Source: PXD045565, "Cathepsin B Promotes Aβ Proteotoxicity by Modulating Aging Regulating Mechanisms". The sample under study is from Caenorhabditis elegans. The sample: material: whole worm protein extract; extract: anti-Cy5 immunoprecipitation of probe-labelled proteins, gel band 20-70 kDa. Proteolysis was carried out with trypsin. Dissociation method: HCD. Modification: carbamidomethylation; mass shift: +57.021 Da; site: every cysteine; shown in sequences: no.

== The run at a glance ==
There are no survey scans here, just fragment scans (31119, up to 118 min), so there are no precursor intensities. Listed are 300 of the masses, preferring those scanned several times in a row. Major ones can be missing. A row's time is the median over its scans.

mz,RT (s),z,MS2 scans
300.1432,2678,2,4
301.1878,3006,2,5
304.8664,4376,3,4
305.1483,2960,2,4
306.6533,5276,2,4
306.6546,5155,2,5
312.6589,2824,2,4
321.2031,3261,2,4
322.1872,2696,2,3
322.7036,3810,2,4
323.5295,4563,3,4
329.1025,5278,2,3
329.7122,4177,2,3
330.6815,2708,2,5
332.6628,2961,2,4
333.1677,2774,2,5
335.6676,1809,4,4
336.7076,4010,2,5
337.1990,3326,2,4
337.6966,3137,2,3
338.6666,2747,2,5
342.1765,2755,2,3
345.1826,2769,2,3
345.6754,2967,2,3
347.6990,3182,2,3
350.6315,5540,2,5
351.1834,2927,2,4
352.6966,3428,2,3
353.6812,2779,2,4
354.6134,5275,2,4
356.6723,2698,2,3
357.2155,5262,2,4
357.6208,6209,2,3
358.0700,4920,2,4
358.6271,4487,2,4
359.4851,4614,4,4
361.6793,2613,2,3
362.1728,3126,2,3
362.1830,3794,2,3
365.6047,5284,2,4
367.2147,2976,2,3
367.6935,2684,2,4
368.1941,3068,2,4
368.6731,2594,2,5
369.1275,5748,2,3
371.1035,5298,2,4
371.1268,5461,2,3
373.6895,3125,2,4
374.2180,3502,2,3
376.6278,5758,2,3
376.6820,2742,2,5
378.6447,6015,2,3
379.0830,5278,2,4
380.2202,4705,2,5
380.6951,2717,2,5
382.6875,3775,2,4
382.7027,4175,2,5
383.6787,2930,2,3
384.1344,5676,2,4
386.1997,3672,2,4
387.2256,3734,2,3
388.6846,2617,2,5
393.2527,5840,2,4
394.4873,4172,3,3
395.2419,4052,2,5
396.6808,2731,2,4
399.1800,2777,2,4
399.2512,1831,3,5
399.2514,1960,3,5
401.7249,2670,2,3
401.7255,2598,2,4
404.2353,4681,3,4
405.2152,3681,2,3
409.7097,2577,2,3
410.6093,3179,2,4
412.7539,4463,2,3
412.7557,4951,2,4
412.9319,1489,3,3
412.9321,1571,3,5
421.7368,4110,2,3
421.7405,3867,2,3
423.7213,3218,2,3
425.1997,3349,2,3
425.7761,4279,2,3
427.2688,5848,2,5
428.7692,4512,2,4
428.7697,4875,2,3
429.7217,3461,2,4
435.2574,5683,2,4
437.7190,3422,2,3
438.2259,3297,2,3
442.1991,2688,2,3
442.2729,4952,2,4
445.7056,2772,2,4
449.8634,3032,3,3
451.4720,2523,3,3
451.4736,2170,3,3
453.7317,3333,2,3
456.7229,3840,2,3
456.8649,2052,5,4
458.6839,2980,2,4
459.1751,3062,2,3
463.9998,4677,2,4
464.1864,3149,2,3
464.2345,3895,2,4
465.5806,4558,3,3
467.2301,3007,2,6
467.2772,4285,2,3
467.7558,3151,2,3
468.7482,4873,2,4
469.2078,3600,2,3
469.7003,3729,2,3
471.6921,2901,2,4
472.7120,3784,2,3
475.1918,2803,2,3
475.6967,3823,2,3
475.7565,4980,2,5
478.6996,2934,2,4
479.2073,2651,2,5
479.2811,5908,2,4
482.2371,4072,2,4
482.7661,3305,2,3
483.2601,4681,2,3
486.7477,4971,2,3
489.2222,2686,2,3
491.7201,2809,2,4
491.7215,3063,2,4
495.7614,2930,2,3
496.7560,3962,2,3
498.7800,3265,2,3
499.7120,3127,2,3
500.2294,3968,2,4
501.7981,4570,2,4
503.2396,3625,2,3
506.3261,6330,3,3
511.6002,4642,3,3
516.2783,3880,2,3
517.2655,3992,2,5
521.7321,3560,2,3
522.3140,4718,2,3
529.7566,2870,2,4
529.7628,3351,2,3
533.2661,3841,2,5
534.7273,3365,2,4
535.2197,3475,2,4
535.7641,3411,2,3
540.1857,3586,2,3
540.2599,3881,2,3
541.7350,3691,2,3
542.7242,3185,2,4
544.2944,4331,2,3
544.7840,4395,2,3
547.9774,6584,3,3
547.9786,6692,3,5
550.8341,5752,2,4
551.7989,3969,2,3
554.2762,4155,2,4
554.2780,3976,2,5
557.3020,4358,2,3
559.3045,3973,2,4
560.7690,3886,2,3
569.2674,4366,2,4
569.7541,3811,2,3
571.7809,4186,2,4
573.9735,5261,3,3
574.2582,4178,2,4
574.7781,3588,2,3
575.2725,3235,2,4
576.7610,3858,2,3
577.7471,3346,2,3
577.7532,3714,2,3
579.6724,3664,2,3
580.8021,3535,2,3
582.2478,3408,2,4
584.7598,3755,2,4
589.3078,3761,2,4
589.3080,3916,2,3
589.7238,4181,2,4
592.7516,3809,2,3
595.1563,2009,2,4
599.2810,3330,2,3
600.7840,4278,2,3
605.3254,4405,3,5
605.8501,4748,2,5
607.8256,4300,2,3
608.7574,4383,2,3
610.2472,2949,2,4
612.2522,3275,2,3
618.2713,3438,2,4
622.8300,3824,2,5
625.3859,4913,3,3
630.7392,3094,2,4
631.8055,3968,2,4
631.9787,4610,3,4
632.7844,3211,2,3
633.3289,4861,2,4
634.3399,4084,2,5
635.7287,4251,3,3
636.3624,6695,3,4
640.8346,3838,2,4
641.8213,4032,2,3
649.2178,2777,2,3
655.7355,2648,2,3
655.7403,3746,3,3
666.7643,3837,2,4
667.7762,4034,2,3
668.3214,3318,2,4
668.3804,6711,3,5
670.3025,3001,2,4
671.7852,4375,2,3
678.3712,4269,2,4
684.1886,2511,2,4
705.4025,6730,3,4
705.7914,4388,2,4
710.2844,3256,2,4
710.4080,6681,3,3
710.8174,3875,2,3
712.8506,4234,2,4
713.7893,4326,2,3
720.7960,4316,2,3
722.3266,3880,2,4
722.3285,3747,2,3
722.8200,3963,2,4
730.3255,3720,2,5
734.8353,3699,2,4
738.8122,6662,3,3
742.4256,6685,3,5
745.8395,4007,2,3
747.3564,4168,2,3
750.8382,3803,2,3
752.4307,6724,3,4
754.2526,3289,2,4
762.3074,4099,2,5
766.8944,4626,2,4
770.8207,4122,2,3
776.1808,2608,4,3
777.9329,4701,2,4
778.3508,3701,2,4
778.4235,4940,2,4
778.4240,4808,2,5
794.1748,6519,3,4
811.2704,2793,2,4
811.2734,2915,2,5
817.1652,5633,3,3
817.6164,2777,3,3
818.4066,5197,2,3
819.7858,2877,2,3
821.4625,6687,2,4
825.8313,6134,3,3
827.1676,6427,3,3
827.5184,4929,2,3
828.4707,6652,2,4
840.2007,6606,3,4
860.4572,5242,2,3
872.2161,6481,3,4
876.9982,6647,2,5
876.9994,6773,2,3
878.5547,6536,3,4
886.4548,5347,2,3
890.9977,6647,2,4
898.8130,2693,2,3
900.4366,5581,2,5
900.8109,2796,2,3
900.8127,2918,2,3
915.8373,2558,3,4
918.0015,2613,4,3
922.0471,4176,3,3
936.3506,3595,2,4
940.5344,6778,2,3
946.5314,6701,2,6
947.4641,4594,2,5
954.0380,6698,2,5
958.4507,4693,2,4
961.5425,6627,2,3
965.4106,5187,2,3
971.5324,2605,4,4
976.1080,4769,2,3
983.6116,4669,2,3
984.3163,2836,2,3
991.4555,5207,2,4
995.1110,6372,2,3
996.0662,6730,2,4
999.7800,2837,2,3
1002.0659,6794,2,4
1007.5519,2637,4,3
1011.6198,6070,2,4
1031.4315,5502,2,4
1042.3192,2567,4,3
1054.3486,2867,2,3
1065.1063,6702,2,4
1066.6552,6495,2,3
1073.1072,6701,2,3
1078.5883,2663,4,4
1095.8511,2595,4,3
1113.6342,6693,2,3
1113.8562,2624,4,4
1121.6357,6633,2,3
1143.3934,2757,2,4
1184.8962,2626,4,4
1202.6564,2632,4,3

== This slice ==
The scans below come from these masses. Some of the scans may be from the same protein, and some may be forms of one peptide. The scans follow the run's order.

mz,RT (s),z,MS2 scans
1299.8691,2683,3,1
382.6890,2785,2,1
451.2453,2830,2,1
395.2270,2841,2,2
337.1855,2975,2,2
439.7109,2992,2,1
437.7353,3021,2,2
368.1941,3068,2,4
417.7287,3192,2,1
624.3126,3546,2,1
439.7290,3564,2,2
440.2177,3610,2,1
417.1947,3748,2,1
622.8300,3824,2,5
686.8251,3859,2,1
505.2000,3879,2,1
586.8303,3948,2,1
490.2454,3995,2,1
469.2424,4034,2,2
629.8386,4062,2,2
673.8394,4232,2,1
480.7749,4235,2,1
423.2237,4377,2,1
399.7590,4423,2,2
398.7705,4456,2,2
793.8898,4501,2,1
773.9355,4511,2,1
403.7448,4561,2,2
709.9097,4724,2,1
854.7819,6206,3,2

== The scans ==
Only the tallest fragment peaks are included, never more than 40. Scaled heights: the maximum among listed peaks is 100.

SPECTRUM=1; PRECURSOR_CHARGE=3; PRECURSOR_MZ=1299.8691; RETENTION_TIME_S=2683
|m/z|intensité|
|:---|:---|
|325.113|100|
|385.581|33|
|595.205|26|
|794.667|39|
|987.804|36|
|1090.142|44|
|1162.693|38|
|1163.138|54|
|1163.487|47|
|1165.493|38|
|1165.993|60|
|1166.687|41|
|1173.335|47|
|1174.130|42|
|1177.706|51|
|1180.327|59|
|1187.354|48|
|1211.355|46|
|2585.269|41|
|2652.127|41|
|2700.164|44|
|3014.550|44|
Call: no confident match

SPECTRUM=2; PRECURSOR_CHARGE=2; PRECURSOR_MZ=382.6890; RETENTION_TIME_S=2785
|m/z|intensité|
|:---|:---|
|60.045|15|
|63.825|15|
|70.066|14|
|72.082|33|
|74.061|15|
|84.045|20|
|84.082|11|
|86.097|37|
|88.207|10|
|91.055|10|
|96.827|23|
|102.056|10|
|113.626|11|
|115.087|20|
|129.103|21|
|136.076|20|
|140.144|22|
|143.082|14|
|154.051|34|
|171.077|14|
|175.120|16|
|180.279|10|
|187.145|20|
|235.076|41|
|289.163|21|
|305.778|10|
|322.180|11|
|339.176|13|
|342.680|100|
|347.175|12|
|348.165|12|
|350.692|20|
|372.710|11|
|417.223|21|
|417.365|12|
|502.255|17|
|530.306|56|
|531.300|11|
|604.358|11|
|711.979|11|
Call: SM[Oxidation]IQGGR
Confidence: very strong, 99%
Next best: none
Ion assignments:
* 60.045 = a1+
* 84.045 = imm Q-NH3
* 86.097 = imm L/I
* 171.077 = b2-CH4SO+
* 175.120 = y1+
* 235.076 = b2+
* 289.163 = y3+
* 339.176 = y6++
* 348.165 = b3+
* 350.692 = prec-CH4SO++
* 417.223 = y4+
* 530.306 = y5+

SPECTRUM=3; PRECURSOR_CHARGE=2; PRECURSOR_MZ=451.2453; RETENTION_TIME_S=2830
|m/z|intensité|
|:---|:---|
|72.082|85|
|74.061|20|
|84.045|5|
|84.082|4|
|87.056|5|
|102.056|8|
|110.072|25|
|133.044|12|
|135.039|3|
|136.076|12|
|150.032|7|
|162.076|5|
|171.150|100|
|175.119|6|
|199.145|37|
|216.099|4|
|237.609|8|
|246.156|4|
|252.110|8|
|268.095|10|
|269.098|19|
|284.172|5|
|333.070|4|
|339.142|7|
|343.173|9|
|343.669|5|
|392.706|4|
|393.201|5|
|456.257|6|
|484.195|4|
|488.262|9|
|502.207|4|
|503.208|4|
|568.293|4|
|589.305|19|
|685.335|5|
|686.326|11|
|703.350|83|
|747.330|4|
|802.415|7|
Call: VVNTNQAR
Confidence: very strong, 99%
Next best: none
Ion assignments:
* 72.082 = imm V
* 74.061 = imm T
* 84.045 = imm Q-NH3
* 87.056 = imm N
* 171.150 = a2+
* 175.119 = y1+
* 199.145 = b2+
* 216.099 = int(NT)
* 246.156 = y2+
* 343.173 = y6-H2O++
* 343.669 = y6-NH3++
* 392.706 = y7-H2O++
* 393.201 = y7-NH3++
* 488.262 = y4+
* 589.305 = y5+
* 685.335 = y6-H2O+
* 686.326 = y6-NH3+
* 703.350 = y6+
* 802.415 = y7+

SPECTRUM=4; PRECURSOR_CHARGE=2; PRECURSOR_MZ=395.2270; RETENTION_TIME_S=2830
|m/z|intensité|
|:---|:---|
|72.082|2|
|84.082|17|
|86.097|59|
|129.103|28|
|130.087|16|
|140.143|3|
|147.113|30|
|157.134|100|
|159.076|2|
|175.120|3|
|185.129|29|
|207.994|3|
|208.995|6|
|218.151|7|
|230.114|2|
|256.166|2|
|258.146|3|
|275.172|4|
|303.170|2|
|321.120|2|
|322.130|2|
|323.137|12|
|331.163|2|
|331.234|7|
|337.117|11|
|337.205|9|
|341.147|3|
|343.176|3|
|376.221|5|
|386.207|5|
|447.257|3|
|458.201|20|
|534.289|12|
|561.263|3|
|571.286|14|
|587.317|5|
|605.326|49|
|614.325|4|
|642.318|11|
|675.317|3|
Call: AIASATQK
Confidence: very strong, 99%
Next best: none
Ion assignments:
* 84.082 = imm K-NH3
* 86.097 = imm L/I
* 129.103 = y1-H2O+
* 130.087 = y1-NH3+
* 147.113 = y1+
* 157.134 = a2+
* 159.076 = int(AS)
* 185.129 = b2+
* 230.114 = int(TQ)
* 256.166 = b3+
* 258.146 = y2-NH3+
* 275.172 = y2+
* 303.170 = y6++
* 331.163 = int(ASAT)
* 376.221 = y3+
* 447.257 = y4+
* 534.289 = y5+
* 587.317 = y6-H2O+
* 605.326 = y6+

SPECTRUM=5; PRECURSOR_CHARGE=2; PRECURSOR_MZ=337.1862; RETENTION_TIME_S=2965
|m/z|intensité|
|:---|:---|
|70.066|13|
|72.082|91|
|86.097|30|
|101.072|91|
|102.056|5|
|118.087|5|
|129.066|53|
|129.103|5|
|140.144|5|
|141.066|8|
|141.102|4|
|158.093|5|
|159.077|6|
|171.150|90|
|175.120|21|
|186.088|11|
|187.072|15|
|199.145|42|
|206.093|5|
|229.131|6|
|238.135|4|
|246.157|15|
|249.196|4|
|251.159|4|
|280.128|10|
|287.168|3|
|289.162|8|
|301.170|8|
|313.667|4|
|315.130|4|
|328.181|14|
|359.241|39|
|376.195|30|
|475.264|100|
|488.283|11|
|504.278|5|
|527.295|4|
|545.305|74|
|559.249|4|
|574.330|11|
Call: GAGEIAR
Confidence: very strong, 99%
Next best: none
Ion assignments:
* 86.097 = imm L/I
* 101.072 = a2+
* 102.056 = imm E
* 129.066 = b2+
* 158.093 = a3+
* 159.077 = int(GE-CO)
* 175.120 = y1+
* 186.088 = b3+
* 187.072 = int(GE)
* 229.131 = y2-NH3+
* 246.157 = y2+
* 315.130 = b4+
* 328.181 = prec-H2O++
* 359.241 = y3+
* 488.283 = y4+
* 527.295 = y5-H2O+
* 545.305 = y5+

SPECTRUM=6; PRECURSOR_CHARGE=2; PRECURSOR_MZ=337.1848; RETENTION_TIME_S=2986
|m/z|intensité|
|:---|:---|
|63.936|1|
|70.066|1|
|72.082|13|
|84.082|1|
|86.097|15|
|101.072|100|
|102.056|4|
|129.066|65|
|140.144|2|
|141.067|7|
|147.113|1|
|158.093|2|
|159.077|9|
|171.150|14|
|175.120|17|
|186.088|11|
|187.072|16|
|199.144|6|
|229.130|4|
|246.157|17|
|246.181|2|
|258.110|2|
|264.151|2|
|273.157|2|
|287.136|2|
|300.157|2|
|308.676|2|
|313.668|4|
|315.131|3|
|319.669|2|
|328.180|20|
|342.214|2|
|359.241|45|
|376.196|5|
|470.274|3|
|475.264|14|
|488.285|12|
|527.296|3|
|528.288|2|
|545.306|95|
Same precursor as scan 5 and at about the same time. The peaks in common include that scan's b2+, b3+, b4+, y1+, y2+, y3+, y4+ and y5+.
Call: GAGEIAR
Confidence: very strong, 99%
Next best: none
Ion assignments:
* 86.097 = imm L/I
* 101.072 = a2+
* 102.056 = imm E
* 129.066 = b2+
* 158.093 = a3+
* 159.077 = int(GE-CO)
* 175.120 = y1+
* 186.088 = b3+
* 187.072 = int(GE)
* 229.130 = y2-NH3+
* 246.157 = y2+
* 258.110 = int(AGE)
* 264.151 = y5-H2O++
* 273.157 = y5++
* 287.136 = a4+
* 300.157 = int(GEI)
* 308.676 = y6++
* 315.131 = b4+
* 328.180 = prec-H2O++
* 342.214 = y3-NH3+
* 359.241 = y3+
* 470.274 = y4-H2O+
* 488.285 = y4+
* 527.296 = y5-H2O+
* 545.306 = y5+

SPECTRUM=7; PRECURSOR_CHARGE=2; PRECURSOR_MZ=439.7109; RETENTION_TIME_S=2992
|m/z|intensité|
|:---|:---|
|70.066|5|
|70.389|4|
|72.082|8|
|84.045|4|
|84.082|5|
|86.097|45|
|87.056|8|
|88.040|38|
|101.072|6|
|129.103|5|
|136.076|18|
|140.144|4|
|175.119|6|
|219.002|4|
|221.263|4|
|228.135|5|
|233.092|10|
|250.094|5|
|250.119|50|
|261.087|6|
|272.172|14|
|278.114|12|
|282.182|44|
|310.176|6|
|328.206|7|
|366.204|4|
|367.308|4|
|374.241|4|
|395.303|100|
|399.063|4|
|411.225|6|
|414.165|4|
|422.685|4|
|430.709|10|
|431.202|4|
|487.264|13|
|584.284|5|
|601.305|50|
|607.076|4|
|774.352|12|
Call: NYNTNPR
Confidence: strong, 95%
Next best: none
Ion assignments:
* 70.066 = imm P
* 87.056 = a1+
* 136.076 = imm Y
* 175.119 = y1+
* 250.119 = a2+
* 261.087 = b2-NH3+
* 272.172 = y2+
* 278.114 = b2+
* 430.709 = prec-H2O++
* 487.264 = y4+
* 584.284 = y5-NH3+
* 601.305 = y5+

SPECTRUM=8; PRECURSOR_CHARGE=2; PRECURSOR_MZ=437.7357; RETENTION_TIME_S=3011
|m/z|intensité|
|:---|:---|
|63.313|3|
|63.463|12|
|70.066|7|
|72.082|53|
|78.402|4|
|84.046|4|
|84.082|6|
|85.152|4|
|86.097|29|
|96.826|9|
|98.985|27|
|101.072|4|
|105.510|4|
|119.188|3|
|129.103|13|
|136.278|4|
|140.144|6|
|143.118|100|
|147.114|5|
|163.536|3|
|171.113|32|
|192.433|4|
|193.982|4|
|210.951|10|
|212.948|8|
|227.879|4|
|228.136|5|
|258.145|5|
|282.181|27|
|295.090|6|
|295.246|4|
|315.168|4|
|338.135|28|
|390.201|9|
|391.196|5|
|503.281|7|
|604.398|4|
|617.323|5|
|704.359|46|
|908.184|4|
Call: AVSNINEK
Confidence: very strong, 98%
Next best: none
Ion assignments:
* 72.082 = imm V
* 84.046 = imm E-H2O
* 84.082 = imm K-NH3
* 86.097 = imm L/I
* 129.103 = y1-H2O+
* 143.118 = a2+
* 147.114 = y1+
* 171.113 = b2+
* 228.136 = int(NI)
* 258.145 = b3+
* 315.168 = int(SNI)
* 390.201 = y3+
* 503.281 = y4+
* 617.323 = y5+
* 704.359 = y6+

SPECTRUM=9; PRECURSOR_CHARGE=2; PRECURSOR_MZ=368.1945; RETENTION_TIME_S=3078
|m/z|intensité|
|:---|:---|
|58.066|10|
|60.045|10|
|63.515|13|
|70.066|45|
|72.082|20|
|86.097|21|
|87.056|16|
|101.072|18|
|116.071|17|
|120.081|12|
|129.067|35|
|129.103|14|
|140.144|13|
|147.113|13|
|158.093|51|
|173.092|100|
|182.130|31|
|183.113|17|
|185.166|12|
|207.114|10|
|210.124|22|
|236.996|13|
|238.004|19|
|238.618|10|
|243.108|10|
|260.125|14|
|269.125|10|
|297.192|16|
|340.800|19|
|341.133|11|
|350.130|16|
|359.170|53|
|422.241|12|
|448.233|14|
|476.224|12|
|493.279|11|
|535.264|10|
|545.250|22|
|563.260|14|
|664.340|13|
Call: AGNAFQK
Confidence: moderate, 70%
Next best: none
Ion assignments:
* 87.056 = imm N
* 101.072 = a2+
* 120.081 = imm F
* 129.067 = b2+
* 129.103 = y1-H2O+
* 147.113 = y1+
* 243.108 = b3+
* 422.241 = y3+
* 493.279 = y4+
* 664.340 = y6+

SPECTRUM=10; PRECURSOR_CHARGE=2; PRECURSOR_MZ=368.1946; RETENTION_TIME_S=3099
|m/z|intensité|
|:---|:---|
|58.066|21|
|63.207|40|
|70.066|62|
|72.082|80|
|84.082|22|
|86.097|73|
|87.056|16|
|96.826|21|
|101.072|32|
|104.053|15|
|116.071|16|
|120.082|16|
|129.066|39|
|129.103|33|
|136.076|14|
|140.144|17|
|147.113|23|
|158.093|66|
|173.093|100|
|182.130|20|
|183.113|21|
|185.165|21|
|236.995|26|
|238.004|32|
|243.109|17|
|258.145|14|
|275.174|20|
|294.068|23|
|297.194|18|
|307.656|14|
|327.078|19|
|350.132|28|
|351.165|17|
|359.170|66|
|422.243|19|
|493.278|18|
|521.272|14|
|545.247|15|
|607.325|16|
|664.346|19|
Call: AGNAFQK
Confidence: very strong, 99%
Next best: none
Ion assignments:
* 84.082 = imm K-NH3
* 87.056 = imm N
* 101.072 = a2+
* 120.082 = imm F
* 129.066 = b2+
* 129.103 = y1-H2O+
* 147.113 = y1+
* 243.109 = b3+
* 258.145 = y2-NH3+
* 275.174 = y2+
* 422.243 = y3+
* 493.278 = y4+
* 607.325 = y5+
* 664.346 = y6+

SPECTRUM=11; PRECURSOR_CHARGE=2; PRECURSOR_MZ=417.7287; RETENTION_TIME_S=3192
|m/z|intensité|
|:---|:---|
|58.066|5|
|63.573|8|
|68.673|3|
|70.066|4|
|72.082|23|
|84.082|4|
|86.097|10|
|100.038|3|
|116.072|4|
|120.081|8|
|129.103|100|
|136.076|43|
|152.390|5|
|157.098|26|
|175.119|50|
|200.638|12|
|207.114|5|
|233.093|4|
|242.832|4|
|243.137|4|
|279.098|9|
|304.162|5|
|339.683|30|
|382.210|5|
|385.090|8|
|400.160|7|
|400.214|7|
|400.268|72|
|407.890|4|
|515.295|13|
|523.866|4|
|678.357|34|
Call: GVYDPKR
Confidence: strong, 95%
Next best: none
Ion assignments:
* 70.066 = imm P
* 72.082 = imm V
* 84.082 = imm K-NH3
* 129.103 = a2+
* 136.076 = imm Y
* 157.098 = b2+
* 175.119 = y1+
* 279.098 = int(YD)
* 339.683 = y5++
* 400.268 = y3+
* 515.295 = y4+
* 678.357 = y5+

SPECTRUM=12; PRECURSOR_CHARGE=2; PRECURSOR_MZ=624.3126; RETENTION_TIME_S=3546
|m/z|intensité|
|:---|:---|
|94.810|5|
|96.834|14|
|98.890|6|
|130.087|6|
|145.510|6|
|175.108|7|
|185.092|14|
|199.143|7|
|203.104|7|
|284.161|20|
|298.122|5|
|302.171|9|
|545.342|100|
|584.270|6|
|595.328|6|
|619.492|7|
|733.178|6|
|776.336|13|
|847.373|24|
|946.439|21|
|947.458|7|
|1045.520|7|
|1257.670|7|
Call: TTVVANN[Deamidated]GDEVK
Confidence: moderate, 70%
Next best: TTVVAN[Deamidated]NGDEVK (very weak, 15%)
The fragments leave the site open.
Ion assignments under the best match:
* 130.087 = y1-NH3+
* 175.108 = a2+
* 185.092 = b2-H2O+
* 199.143 = int(VV)
* 203.104 = b2+
* 284.161 = b3-H2O+
* 302.171 = b3+
* 776.336 = y7+
* 847.373 = y8+
* 946.439 = y9+
* 1045.520 = y10+

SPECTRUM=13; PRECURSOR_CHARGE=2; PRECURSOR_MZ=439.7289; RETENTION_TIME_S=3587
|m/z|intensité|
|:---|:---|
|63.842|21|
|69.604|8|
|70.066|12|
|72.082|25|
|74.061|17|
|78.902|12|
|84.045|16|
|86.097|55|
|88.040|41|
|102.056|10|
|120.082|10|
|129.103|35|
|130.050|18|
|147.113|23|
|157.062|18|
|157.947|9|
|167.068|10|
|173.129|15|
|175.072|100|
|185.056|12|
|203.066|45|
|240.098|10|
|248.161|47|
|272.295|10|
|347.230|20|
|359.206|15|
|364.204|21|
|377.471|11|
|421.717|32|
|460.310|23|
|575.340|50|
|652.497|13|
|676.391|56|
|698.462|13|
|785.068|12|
Call: DSTDLVTK
Confidence: strong, 95%
Next best: none
Ion assignments:
* 72.082 = imm V
* 74.061 = imm T
* 86.097 = imm L/I
* 88.040 = a1+
* 129.103 = y1-H2O+
* 147.113 = y1+
* 175.072 = a2+
* 185.056 = b2-H2O+
* 203.066 = b2+
* 248.161 = y2+
* 347.230 = y3+
* 460.310 = y4+
* 575.340 = y5+
* 676.391 = y6+

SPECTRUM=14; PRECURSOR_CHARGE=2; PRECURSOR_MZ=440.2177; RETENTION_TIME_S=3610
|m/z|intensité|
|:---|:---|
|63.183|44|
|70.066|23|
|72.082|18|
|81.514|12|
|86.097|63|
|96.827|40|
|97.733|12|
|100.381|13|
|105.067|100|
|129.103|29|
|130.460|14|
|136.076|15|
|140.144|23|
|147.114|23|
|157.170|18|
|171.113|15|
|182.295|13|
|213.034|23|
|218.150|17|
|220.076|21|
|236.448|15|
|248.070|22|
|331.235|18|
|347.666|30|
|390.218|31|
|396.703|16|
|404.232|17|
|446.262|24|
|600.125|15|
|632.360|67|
Call: SCSVDLAK
Confidence: very strong, 99%
Next best: none
Ion assignments:
* 72.082 = imm V
* 86.097 = imm L/I
* 129.103 = y1-H2O+
* 147.114 = y1+
* 218.150 = y2+
* 220.076 = a2+
* 248.070 = b2+
* 331.235 = y3+
* 396.703 = y7++
* 446.262 = y4+
* 632.360 = y6+

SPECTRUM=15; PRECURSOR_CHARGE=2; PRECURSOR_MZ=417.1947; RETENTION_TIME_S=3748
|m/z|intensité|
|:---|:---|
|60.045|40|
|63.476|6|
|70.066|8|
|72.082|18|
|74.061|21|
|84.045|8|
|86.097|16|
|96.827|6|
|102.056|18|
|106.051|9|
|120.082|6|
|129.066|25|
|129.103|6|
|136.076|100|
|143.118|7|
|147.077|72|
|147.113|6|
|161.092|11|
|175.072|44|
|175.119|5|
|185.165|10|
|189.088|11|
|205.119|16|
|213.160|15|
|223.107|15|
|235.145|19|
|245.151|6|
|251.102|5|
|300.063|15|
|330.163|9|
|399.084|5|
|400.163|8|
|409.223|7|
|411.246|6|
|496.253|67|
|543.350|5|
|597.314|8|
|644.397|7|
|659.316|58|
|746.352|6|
Call: SSYSRFS
Confidence: very strong, 98%
Next best: none
Ion assignments:
* 60.045 = a1+
* 106.051 = y1+
* 120.082 = imm F
* 136.076 = imm Y
* 147.077 = a2+
* 175.072 = b2+
* 223.107 = int(SY-CO)
* 251.102 = int(SY)
* 330.163 = y5++
* 409.223 = y3+
* 496.253 = y4+
* 659.316 = y5+
* 746.352 = y6+

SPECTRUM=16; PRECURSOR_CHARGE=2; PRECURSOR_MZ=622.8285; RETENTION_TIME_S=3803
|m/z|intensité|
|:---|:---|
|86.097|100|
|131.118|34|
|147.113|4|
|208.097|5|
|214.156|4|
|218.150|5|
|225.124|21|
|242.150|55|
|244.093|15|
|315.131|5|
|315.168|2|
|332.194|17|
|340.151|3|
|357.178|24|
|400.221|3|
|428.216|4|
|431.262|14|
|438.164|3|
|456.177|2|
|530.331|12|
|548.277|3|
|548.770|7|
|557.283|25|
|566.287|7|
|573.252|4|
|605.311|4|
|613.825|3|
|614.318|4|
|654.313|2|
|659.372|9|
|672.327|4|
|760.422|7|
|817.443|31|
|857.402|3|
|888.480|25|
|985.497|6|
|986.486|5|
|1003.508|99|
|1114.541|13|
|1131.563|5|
Call: IQDAGTEVVNAK
Confidence: very strong, 99%
Next best: none
Ion assignments:
* 86.097 = imm L/I
* 147.113 = y1+
* 214.156 = a2+
* 218.150 = y2+
* 225.124 = b2-NH3+
* 242.150 = b2+
* 244.093 = int(QD)
* 315.131 = int(QDA)
* 315.168 = y3-NH3+
* 332.194 = y3+
* 340.151 = b3-NH3+
* 357.178 = b3+
* 400.221 = y8-H2O++
* 428.216 = b4+
* 431.262 = y4+
* 530.331 = y5+
* 557.283 = y11-H2O++
* 566.287 = y11++
* 613.825 = prec-H2O++
* 614.318 = prec-NH3++
* 659.372 = y6+
* 760.422 = y7+
* 817.443 = y8+
* 888.480 = y9+
* 985.497 = y10-H2O+
* 986.486 = y10-NH3+
* 1003.508 = y10+
* 1114.541 = y11-NH3+
* 1131.563 = y11+

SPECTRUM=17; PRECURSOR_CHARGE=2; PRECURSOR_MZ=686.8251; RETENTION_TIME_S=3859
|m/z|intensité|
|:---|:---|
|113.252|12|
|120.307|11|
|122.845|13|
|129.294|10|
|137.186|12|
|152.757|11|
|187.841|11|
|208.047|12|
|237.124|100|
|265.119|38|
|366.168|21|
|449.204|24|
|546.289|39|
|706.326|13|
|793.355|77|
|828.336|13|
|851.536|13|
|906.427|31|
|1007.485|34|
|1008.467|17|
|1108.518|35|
Call: TYTTISCPSNTK
Confidence: very strong, 99%
Next best: none
Ion assignments:
* 237.124 = a2+
* 265.119 = b2+
* 366.168 = b3+
* 449.204 = b4-H2O+
* 546.289 = y5+
* 706.326 = y6+
* 793.355 = y7+
* 906.427 = y8+
* 1007.485 = y9+
* 1108.518 = y10+

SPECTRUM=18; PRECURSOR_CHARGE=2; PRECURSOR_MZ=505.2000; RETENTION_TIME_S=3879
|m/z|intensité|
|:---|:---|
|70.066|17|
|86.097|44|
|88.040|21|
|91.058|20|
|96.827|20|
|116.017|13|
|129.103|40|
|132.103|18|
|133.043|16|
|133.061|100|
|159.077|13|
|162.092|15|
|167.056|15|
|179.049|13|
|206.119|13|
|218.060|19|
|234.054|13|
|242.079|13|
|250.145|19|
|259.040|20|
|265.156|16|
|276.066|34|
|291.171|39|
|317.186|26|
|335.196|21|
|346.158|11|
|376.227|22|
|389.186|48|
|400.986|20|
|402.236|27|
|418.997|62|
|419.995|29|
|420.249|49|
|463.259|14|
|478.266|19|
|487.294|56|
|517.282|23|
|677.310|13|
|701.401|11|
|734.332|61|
Call: DCGCKPCI
Confidence: very strong, 99%
Next best: none
Ion assignments:
* 70.066 = imm P
* 86.097 = imm L/I
* 88.040 = a1+
* 132.103 = y1+
* 133.043 = imm C(cam)
* 276.066 = b2+
* 346.158 = int(GCK)
* 389.186 = y3+
* 517.282 = y4+
* 677.310 = y5+
* 734.332 = y6+

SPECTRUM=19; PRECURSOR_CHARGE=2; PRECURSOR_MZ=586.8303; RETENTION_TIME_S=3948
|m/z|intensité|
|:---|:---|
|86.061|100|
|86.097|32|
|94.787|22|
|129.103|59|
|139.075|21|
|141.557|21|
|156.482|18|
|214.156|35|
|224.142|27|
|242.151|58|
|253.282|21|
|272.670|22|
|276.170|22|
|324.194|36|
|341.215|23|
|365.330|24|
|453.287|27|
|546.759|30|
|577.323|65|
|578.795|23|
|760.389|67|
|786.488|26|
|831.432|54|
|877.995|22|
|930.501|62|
Call: no confident match

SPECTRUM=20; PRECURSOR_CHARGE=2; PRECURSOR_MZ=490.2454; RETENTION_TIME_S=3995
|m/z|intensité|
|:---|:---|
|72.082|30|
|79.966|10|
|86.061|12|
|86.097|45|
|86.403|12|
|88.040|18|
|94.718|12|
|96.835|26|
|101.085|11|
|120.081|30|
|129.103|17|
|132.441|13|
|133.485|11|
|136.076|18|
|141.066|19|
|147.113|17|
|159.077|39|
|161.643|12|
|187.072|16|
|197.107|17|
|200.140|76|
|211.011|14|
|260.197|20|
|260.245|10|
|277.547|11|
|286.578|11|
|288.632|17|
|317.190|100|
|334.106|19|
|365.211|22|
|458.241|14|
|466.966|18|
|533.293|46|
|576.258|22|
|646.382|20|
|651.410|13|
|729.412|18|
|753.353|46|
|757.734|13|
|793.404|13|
Call: GEM[Oxidation]LSGELK
Confidence: very strong, 99%
Next best: none
Ion assignments:
* 86.097 = imm L/I
* 129.103 = y1-H2O+
* 147.113 = y1+
* 159.077 = a2+
* 187.072 = b2+
* 260.197 = y2+
* 334.106 = b3+
* 458.241 = prec-CH4SO++
* 533.293 = y5+
* 646.382 = y6+
* 729.412 = y7-CH4SO+
* 793.404 = y7+

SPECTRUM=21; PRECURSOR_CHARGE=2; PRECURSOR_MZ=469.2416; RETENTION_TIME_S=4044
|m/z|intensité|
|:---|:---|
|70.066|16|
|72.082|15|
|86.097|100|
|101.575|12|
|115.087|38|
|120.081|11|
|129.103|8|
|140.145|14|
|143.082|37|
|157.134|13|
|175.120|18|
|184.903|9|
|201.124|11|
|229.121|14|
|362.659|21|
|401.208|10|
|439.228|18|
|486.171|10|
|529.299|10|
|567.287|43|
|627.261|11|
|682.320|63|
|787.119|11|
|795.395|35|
Call: AALDQYTR
Confidence: weak, 50%
Next best: AAIDQYTR (weak, 50%)
These differ only by I and L, which have the same mass.
Ion assignments under the best match:
* 86.097 = imm L/I
* 115.087 = a2+
* 143.082 = b2+
* 175.120 = y1+
* 201.124 = int(LD-CO)
* 229.121 = int(LD)
* 439.228 = y3+
* 567.287 = y4+
* 682.320 = y5+
* 795.395 = y6+

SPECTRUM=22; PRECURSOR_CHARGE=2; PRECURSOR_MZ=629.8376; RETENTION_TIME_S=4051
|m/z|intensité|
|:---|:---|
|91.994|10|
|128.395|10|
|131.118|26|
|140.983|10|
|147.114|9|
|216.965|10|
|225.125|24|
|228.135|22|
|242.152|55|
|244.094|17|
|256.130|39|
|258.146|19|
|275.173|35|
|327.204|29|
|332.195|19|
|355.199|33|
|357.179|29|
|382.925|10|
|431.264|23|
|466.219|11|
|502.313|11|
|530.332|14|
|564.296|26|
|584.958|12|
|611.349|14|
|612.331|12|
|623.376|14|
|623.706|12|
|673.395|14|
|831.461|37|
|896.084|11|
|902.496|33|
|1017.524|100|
Against scan 16, this peptide measures about 14.02 Da heavier. Recurring here: scan 16's b2+, b3+, y1+, y3+, y4+ and y5+. Moved by the same mass: scan 16's y6+ to 673.395, y8+ to 831.461, y9+ to 902.496, y10+ to 1017.524.
Call: IQDAGTE[Methyl]VVNAK
Confidence: strong, 90%
Next best: none
Ion assignments:
* 147.114 = y1+
* 225.125 = b2-NH3+
* 242.152 = b2+
* 244.094 = int(QD)
* 332.195 = y3+
* 357.179 = b3+
* 431.264 = y4+
* 530.332 = y5+
* 564.296 = y11-H2O++
* 673.395 = y6+
* 831.461 = y8+
* 902.496 = y9+
* 1017.524 = y10+

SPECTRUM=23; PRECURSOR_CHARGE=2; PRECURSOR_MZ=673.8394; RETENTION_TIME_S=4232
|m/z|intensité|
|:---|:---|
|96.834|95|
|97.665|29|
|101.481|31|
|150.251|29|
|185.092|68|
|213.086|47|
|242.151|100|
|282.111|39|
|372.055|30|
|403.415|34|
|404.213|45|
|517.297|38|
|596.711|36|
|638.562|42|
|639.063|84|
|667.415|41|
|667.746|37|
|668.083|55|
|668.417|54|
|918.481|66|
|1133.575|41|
Call: IQEGNSNDLLSR picked at isotope +1
Confidence: very weak, 25%
Next best: IQEGNSN[Deamidated]DLLSR (very weak, 5%); IQEGN[Deamidated]SNDLLSR (very weak, 5%)
Deamidation and a 13C precursor both add about 1 Da.
Ion assignments under the best match:
* 242.151 = b2+
* 918.481 = y8+

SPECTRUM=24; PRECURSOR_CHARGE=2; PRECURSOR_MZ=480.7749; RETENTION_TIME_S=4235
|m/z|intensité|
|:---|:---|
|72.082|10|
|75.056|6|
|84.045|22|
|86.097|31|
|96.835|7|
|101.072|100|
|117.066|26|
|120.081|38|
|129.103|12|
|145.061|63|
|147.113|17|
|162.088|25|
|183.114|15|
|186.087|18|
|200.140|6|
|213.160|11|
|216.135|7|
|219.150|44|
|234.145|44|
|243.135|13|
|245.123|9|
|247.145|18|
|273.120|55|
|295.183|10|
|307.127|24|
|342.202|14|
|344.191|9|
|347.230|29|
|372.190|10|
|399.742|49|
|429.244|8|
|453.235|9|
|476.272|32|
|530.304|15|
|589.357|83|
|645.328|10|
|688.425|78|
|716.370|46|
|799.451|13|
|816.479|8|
Call: SGQVLEISK
Confidence: very strong, 99%
Next best: none
Ion assignments:
* 72.082 = imm V
* 84.045 = imm E-H2O
* 86.097 = imm L/I
* 101.072 = imm Q
* 117.066 = a2+
* 129.103 = y1-H2O+
* 145.061 = b2+
* 147.113 = y1+
* 186.087 = int(GQ)
* 213.160 = int(VL)
* 216.135 = y2-H2O+
* 234.145 = y2+
* 243.135 = int(LE)
* 245.123 = a3+
* 273.120 = b3+
* 295.183 = y5++
* 342.202 = int(VLE)
* 344.191 = a4+
* 347.230 = y3+
* 372.190 = b4+
* 399.742 = y7-H2O++
* 476.272 = y4+
* 589.357 = y5+
* 688.425 = y6+
* 799.451 = y7-NH3+
* 816.479 = y7+

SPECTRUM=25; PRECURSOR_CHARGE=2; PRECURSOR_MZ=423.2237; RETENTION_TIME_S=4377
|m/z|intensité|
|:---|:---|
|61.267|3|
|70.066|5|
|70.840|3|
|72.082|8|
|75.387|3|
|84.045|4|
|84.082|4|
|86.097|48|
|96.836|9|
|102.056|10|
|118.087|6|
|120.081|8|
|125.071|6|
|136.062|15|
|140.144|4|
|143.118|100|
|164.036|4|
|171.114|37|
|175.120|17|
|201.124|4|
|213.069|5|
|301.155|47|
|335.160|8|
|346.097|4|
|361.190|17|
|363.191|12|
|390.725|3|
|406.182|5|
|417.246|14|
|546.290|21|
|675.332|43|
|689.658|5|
Call: AVEELER
Confidence: strong, 95%
Next best: none
Ion assignments:
* 72.082 = imm V
* 84.045 = imm E-H2O
* 86.097 = imm L/I
* 102.056 = imm E
* 143.118 = a2+
* 171.114 = b2+
* 175.120 = y1+
* 417.246 = y3+
* 546.290 = y4+
* 675.332 = y5+

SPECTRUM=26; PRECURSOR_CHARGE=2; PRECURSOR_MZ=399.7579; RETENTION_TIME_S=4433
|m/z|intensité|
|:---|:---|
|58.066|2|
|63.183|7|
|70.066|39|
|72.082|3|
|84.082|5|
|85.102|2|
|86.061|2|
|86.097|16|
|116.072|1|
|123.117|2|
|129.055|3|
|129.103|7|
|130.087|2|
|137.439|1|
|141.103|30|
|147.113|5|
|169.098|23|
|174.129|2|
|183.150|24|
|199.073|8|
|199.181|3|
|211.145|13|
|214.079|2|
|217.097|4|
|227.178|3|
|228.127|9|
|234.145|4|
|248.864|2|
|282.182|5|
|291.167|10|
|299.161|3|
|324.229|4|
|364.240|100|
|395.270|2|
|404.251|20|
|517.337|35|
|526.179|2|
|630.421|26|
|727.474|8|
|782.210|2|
Call: APIILGSK
Confidence: very strong, 99%
Next best: none
Ion assignments:
* 70.066 = imm P
* 84.082 = imm K-NH3
* 86.097 = imm L/I
* 129.103 = y1-H2O+
* 130.087 = y1-NH3+
* 141.103 = a2+
* 147.113 = y1+
* 169.098 = b2+
* 183.150 = int(PI-CO)
* 199.181 = int(II-CO)
* 211.145 = int(PI)
* 227.178 = int(II)
* 234.145 = y2+
* 282.182 = b3+
* 291.167 = y3+
* 324.229 = int(PII)
* 364.240 = y7++
* 395.270 = b4+
* 404.251 = y4+
* 517.337 = y5+
* 630.421 = y6+
* 727.474 = y7+

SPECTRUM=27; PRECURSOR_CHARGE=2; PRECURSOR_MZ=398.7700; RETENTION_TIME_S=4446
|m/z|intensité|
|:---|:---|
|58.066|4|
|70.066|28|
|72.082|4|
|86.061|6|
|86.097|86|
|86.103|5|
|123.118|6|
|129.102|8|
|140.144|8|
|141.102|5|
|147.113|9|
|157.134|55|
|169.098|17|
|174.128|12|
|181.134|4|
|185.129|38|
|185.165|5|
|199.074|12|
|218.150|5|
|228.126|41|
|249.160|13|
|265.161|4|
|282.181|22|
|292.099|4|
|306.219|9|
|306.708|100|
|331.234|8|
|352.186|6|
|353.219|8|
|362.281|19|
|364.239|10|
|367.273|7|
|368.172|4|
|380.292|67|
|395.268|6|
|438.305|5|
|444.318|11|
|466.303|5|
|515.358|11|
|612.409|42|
Call: IAPALIAK
Confidence: very strong, 98%
Next best: none
Ion assignments:
* 70.066 = imm P
* 86.097 = imm L/I
* 129.102 = y1-H2O+
* 141.102 = int(AP-CO)
* 147.113 = y1+
* 157.134 = a2+
* 169.098 = int(AP)
* 185.129 = b2+
* 218.150 = y2+
* 282.181 = b3+
* 306.708 = y6++
* 331.234 = y3+
* 353.219 = b4+
* 395.268 = int(PALI)
* 438.305 = a5+
* 444.318 = y4+
* 466.303 = b5+
* 515.358 = y5+
* 612.409 = y6+

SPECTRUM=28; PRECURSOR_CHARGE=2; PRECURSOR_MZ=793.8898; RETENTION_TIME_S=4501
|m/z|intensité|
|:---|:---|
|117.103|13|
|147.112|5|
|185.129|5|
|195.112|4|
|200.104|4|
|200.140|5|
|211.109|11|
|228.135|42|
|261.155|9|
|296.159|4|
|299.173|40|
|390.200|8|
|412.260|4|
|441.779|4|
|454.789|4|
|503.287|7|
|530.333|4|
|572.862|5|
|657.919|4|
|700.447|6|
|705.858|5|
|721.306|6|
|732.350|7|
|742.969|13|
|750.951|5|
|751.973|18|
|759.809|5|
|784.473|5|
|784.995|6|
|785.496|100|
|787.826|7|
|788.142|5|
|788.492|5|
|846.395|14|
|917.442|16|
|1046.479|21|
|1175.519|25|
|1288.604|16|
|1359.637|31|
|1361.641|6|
Call: VQALEEANNDLENK
Confidence: very strong, 99%
Next best: none
Ion assignments:
* 147.112 = y1+
* 185.129 = int(AL)
* 200.104 = int(QA)
* 200.140 = a2+
* 211.109 = b2-NH3+
* 228.135 = b2+
* 261.155 = y2+
* 299.173 = b3+
* 390.200 = y3+
* 412.260 = b4+
* 503.287 = y4+
* 732.350 = y6+
* 846.395 = y7+
* 917.442 = y8+
* 1046.479 = y9+
* 1175.519 = y10+
* 1288.604 = y11+
* 1359.637 = y12+

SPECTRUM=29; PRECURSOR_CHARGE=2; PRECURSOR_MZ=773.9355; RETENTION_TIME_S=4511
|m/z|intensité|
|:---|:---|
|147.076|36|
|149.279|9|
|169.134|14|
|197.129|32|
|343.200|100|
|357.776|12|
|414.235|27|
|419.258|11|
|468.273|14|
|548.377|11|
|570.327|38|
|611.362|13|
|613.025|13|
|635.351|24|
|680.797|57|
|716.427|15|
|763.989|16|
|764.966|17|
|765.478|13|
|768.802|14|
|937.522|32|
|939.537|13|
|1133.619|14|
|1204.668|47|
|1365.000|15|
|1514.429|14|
Call: KDVQVPAAQPVAPVQ
Confidence: strong, 90%
Next best: none
Ion assignments:
* 147.076 = y1+
* 169.134 = int(VP-CO)
* 197.129 = int(VP)
* 343.200 = b3+
* 414.235 = y4+
* 570.327 = b5+
* 937.522 = b9+
* 1133.619 = b11+
* 1204.668 = b12+

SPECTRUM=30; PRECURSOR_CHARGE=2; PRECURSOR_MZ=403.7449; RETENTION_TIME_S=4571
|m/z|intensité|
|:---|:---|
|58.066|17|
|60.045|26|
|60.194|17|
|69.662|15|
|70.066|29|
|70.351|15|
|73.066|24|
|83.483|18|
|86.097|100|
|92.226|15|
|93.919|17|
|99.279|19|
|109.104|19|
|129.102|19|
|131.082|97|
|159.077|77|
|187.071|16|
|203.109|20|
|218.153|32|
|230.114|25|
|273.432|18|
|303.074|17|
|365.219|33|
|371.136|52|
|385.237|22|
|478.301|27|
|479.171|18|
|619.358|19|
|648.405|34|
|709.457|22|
Call: SAAVIFAK
Confidence: very strong, 98%
Next best: none
Ion assignments:
* 60.045 = a1+
* 86.097 = imm L/I
* 129.102 = y1-H2O+
* 131.082 = a2+
* 159.077 = b2+
* 218.153 = y2+
* 230.114 = b3+
* 365.219 = y3+
* 478.301 = y4+
* 648.405 = y6+

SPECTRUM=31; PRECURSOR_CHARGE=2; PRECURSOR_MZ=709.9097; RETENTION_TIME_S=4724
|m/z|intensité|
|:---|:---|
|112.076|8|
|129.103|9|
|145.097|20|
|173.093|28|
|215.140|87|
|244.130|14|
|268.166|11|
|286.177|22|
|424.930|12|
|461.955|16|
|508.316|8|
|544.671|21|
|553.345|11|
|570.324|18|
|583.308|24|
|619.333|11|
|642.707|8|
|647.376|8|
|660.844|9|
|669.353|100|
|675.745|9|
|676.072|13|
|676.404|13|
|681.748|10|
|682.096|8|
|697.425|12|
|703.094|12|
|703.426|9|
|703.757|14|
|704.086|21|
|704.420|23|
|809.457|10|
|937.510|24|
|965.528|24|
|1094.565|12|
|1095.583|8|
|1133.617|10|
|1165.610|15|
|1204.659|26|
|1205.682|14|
Relative to scan 29, this peptide measures about 128.05 Da lighter. The peaks in common include that scan's b5+, b9+, b11+ and b12+. Moved by the same mass: scan 29's y4+ to 286.177 (y3+ here).
Call: KDVQVPAAQPVAPV
Confidence: strong, 90%
Next best: none
Ion assignments:
* 215.140 = y2+
* 244.130 = b2+
* 268.166 = y3-H2O+
* 286.177 = y3+
* 570.324 = b5+
* 809.457 = b8+
* 937.510 = b9+
* 1133.617 = b11+
* 1204.659 = b12+

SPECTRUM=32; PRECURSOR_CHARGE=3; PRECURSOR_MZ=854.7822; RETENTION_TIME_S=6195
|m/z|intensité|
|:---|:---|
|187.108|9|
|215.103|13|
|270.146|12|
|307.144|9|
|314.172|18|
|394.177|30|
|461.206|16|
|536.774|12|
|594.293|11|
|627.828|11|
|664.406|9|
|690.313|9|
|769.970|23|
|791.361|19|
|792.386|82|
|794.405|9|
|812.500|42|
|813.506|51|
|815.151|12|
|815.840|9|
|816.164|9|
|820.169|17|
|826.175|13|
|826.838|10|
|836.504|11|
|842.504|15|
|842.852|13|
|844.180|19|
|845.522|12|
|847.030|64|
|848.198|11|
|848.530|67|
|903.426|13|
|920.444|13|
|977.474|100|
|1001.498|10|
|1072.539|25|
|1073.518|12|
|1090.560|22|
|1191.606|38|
Call: not identified

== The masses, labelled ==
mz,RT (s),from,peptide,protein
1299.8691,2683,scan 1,unknown,-
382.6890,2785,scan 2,SM[Oxidation]IQGGR,vit-6
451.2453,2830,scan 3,VVNTNQAR,wars-1
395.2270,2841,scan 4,AIASATQK,fbp-1
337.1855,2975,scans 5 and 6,GAGEIAR,gst-7
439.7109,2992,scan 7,NYNTNPR,vha-12
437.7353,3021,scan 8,AVSNINEK,enol-1
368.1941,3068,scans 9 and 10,AGNAFQK,sti-1
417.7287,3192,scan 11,GVYDPKR,mdh-2
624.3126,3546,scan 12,TTVVANN[Deamidated]GDEVK (site uncertain),ule-5
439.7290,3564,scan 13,DSTDLVTK,cct-1
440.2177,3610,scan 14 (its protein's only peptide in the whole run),SCSVDLAK,"a variant or close relative of DeHydrogenases, Short chain (Q93545) (rests on one peptide)"
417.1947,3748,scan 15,SSYSRFS,"KRT9 of Homo sapiens (or a close relative), a contaminant"
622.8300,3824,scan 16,IQDAGTEVVNAK,mdh-2
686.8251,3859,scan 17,TYTTISCPSNTK,ule-5
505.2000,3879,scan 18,DCGCKPCI,-
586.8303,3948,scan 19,unknown,-
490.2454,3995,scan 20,GEM[Oxidation]LSGELK,wars-1
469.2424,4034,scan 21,AALDQYTR (I or L uncertain),"DeHydrogenases, Short chain (Q19774)"
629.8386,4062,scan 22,IQDAGTE[Methyl]VVNAK,mdh-2
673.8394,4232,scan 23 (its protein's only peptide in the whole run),IQEGNSNDLLSR picked at isotope +1 (only a guess),"vab-10, if the peptide is right (rests on one peptide)"
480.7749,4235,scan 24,SGQVLEISK,vha-12
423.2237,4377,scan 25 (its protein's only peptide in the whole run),AVEELER,noca-1 (rests on one peptide)
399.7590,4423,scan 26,APIILGSK,fbp-1
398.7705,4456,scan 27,IAPALIAK,enol-1
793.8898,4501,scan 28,VQALEEANNDLENK,"KRT9 of Homo sapiens (or a close relative), a contaminant"
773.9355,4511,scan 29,KDVQVPAAQPVAPVQ,rps-3
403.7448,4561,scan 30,SAAVIFAK,"DeHydrogenases, Short chain (Q19774)"
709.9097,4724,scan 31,KDVQVPAAQPVAPV,rps-3
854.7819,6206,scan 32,unknown,-

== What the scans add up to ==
- Scans 3 and 20: 2 peptides of Tryptophan--tRNA ligase, cytoplasmic (wars-1, G5EDY2). These scans cover residues 204-211 and 370-378 of its 417 residues.
- Scans 4 and 26: 2 peptides of Fructose-1,6-bisphosphatase isozyme 2 (fbp-1, G5EBJ7). These scans cover residues 48-55 and 319-326 of its 341 residues.
- Scans 7 and 24: 2 peptides of V-type proton ATPase subunit B 1 (vha-12, Q19626). These scans cover residues 20-26 and 65-73 of its 491 residues.
- Scans 8 and 27: 2 peptides of Enolase (enol-1, Q27527). These scans cover residues 65-80 of its 434 residues.
- Scans 11, 16 and 22: 2 peptides of Malate dehydrogenase, mitochondrial (mdh-2, O02640). These scans cover residues 163-169 and 234-245 of its 341 residues.
- Scans 12 and 17: 2 peptides of Uterine Lumin Expressed/locailized (ule-5, Q9XWT3). These scans cover residues 100-111 and 154-165 of its 181 residues.
- Scans 15 and 28: 2 peptides of Keratin, type I cytoskeletal 9 (KRT9, P35527, Homo sapiens), a common contaminant. These scans cover residues 30-36 and 171-184 of its 623 residues.
- Scans 21 and 30: 2 peptides of DeHydrogenases, Short chain (CELE_F25D1.5, Q19774). These scans cover residues 21-28 and 165-172 of its 277 residues.
- Scans 29 and 31: 2 peptides of Small ribosomal subunit protein uS3 (rps-3, P48152). These scans cover residues 233-247 of its 247 residues.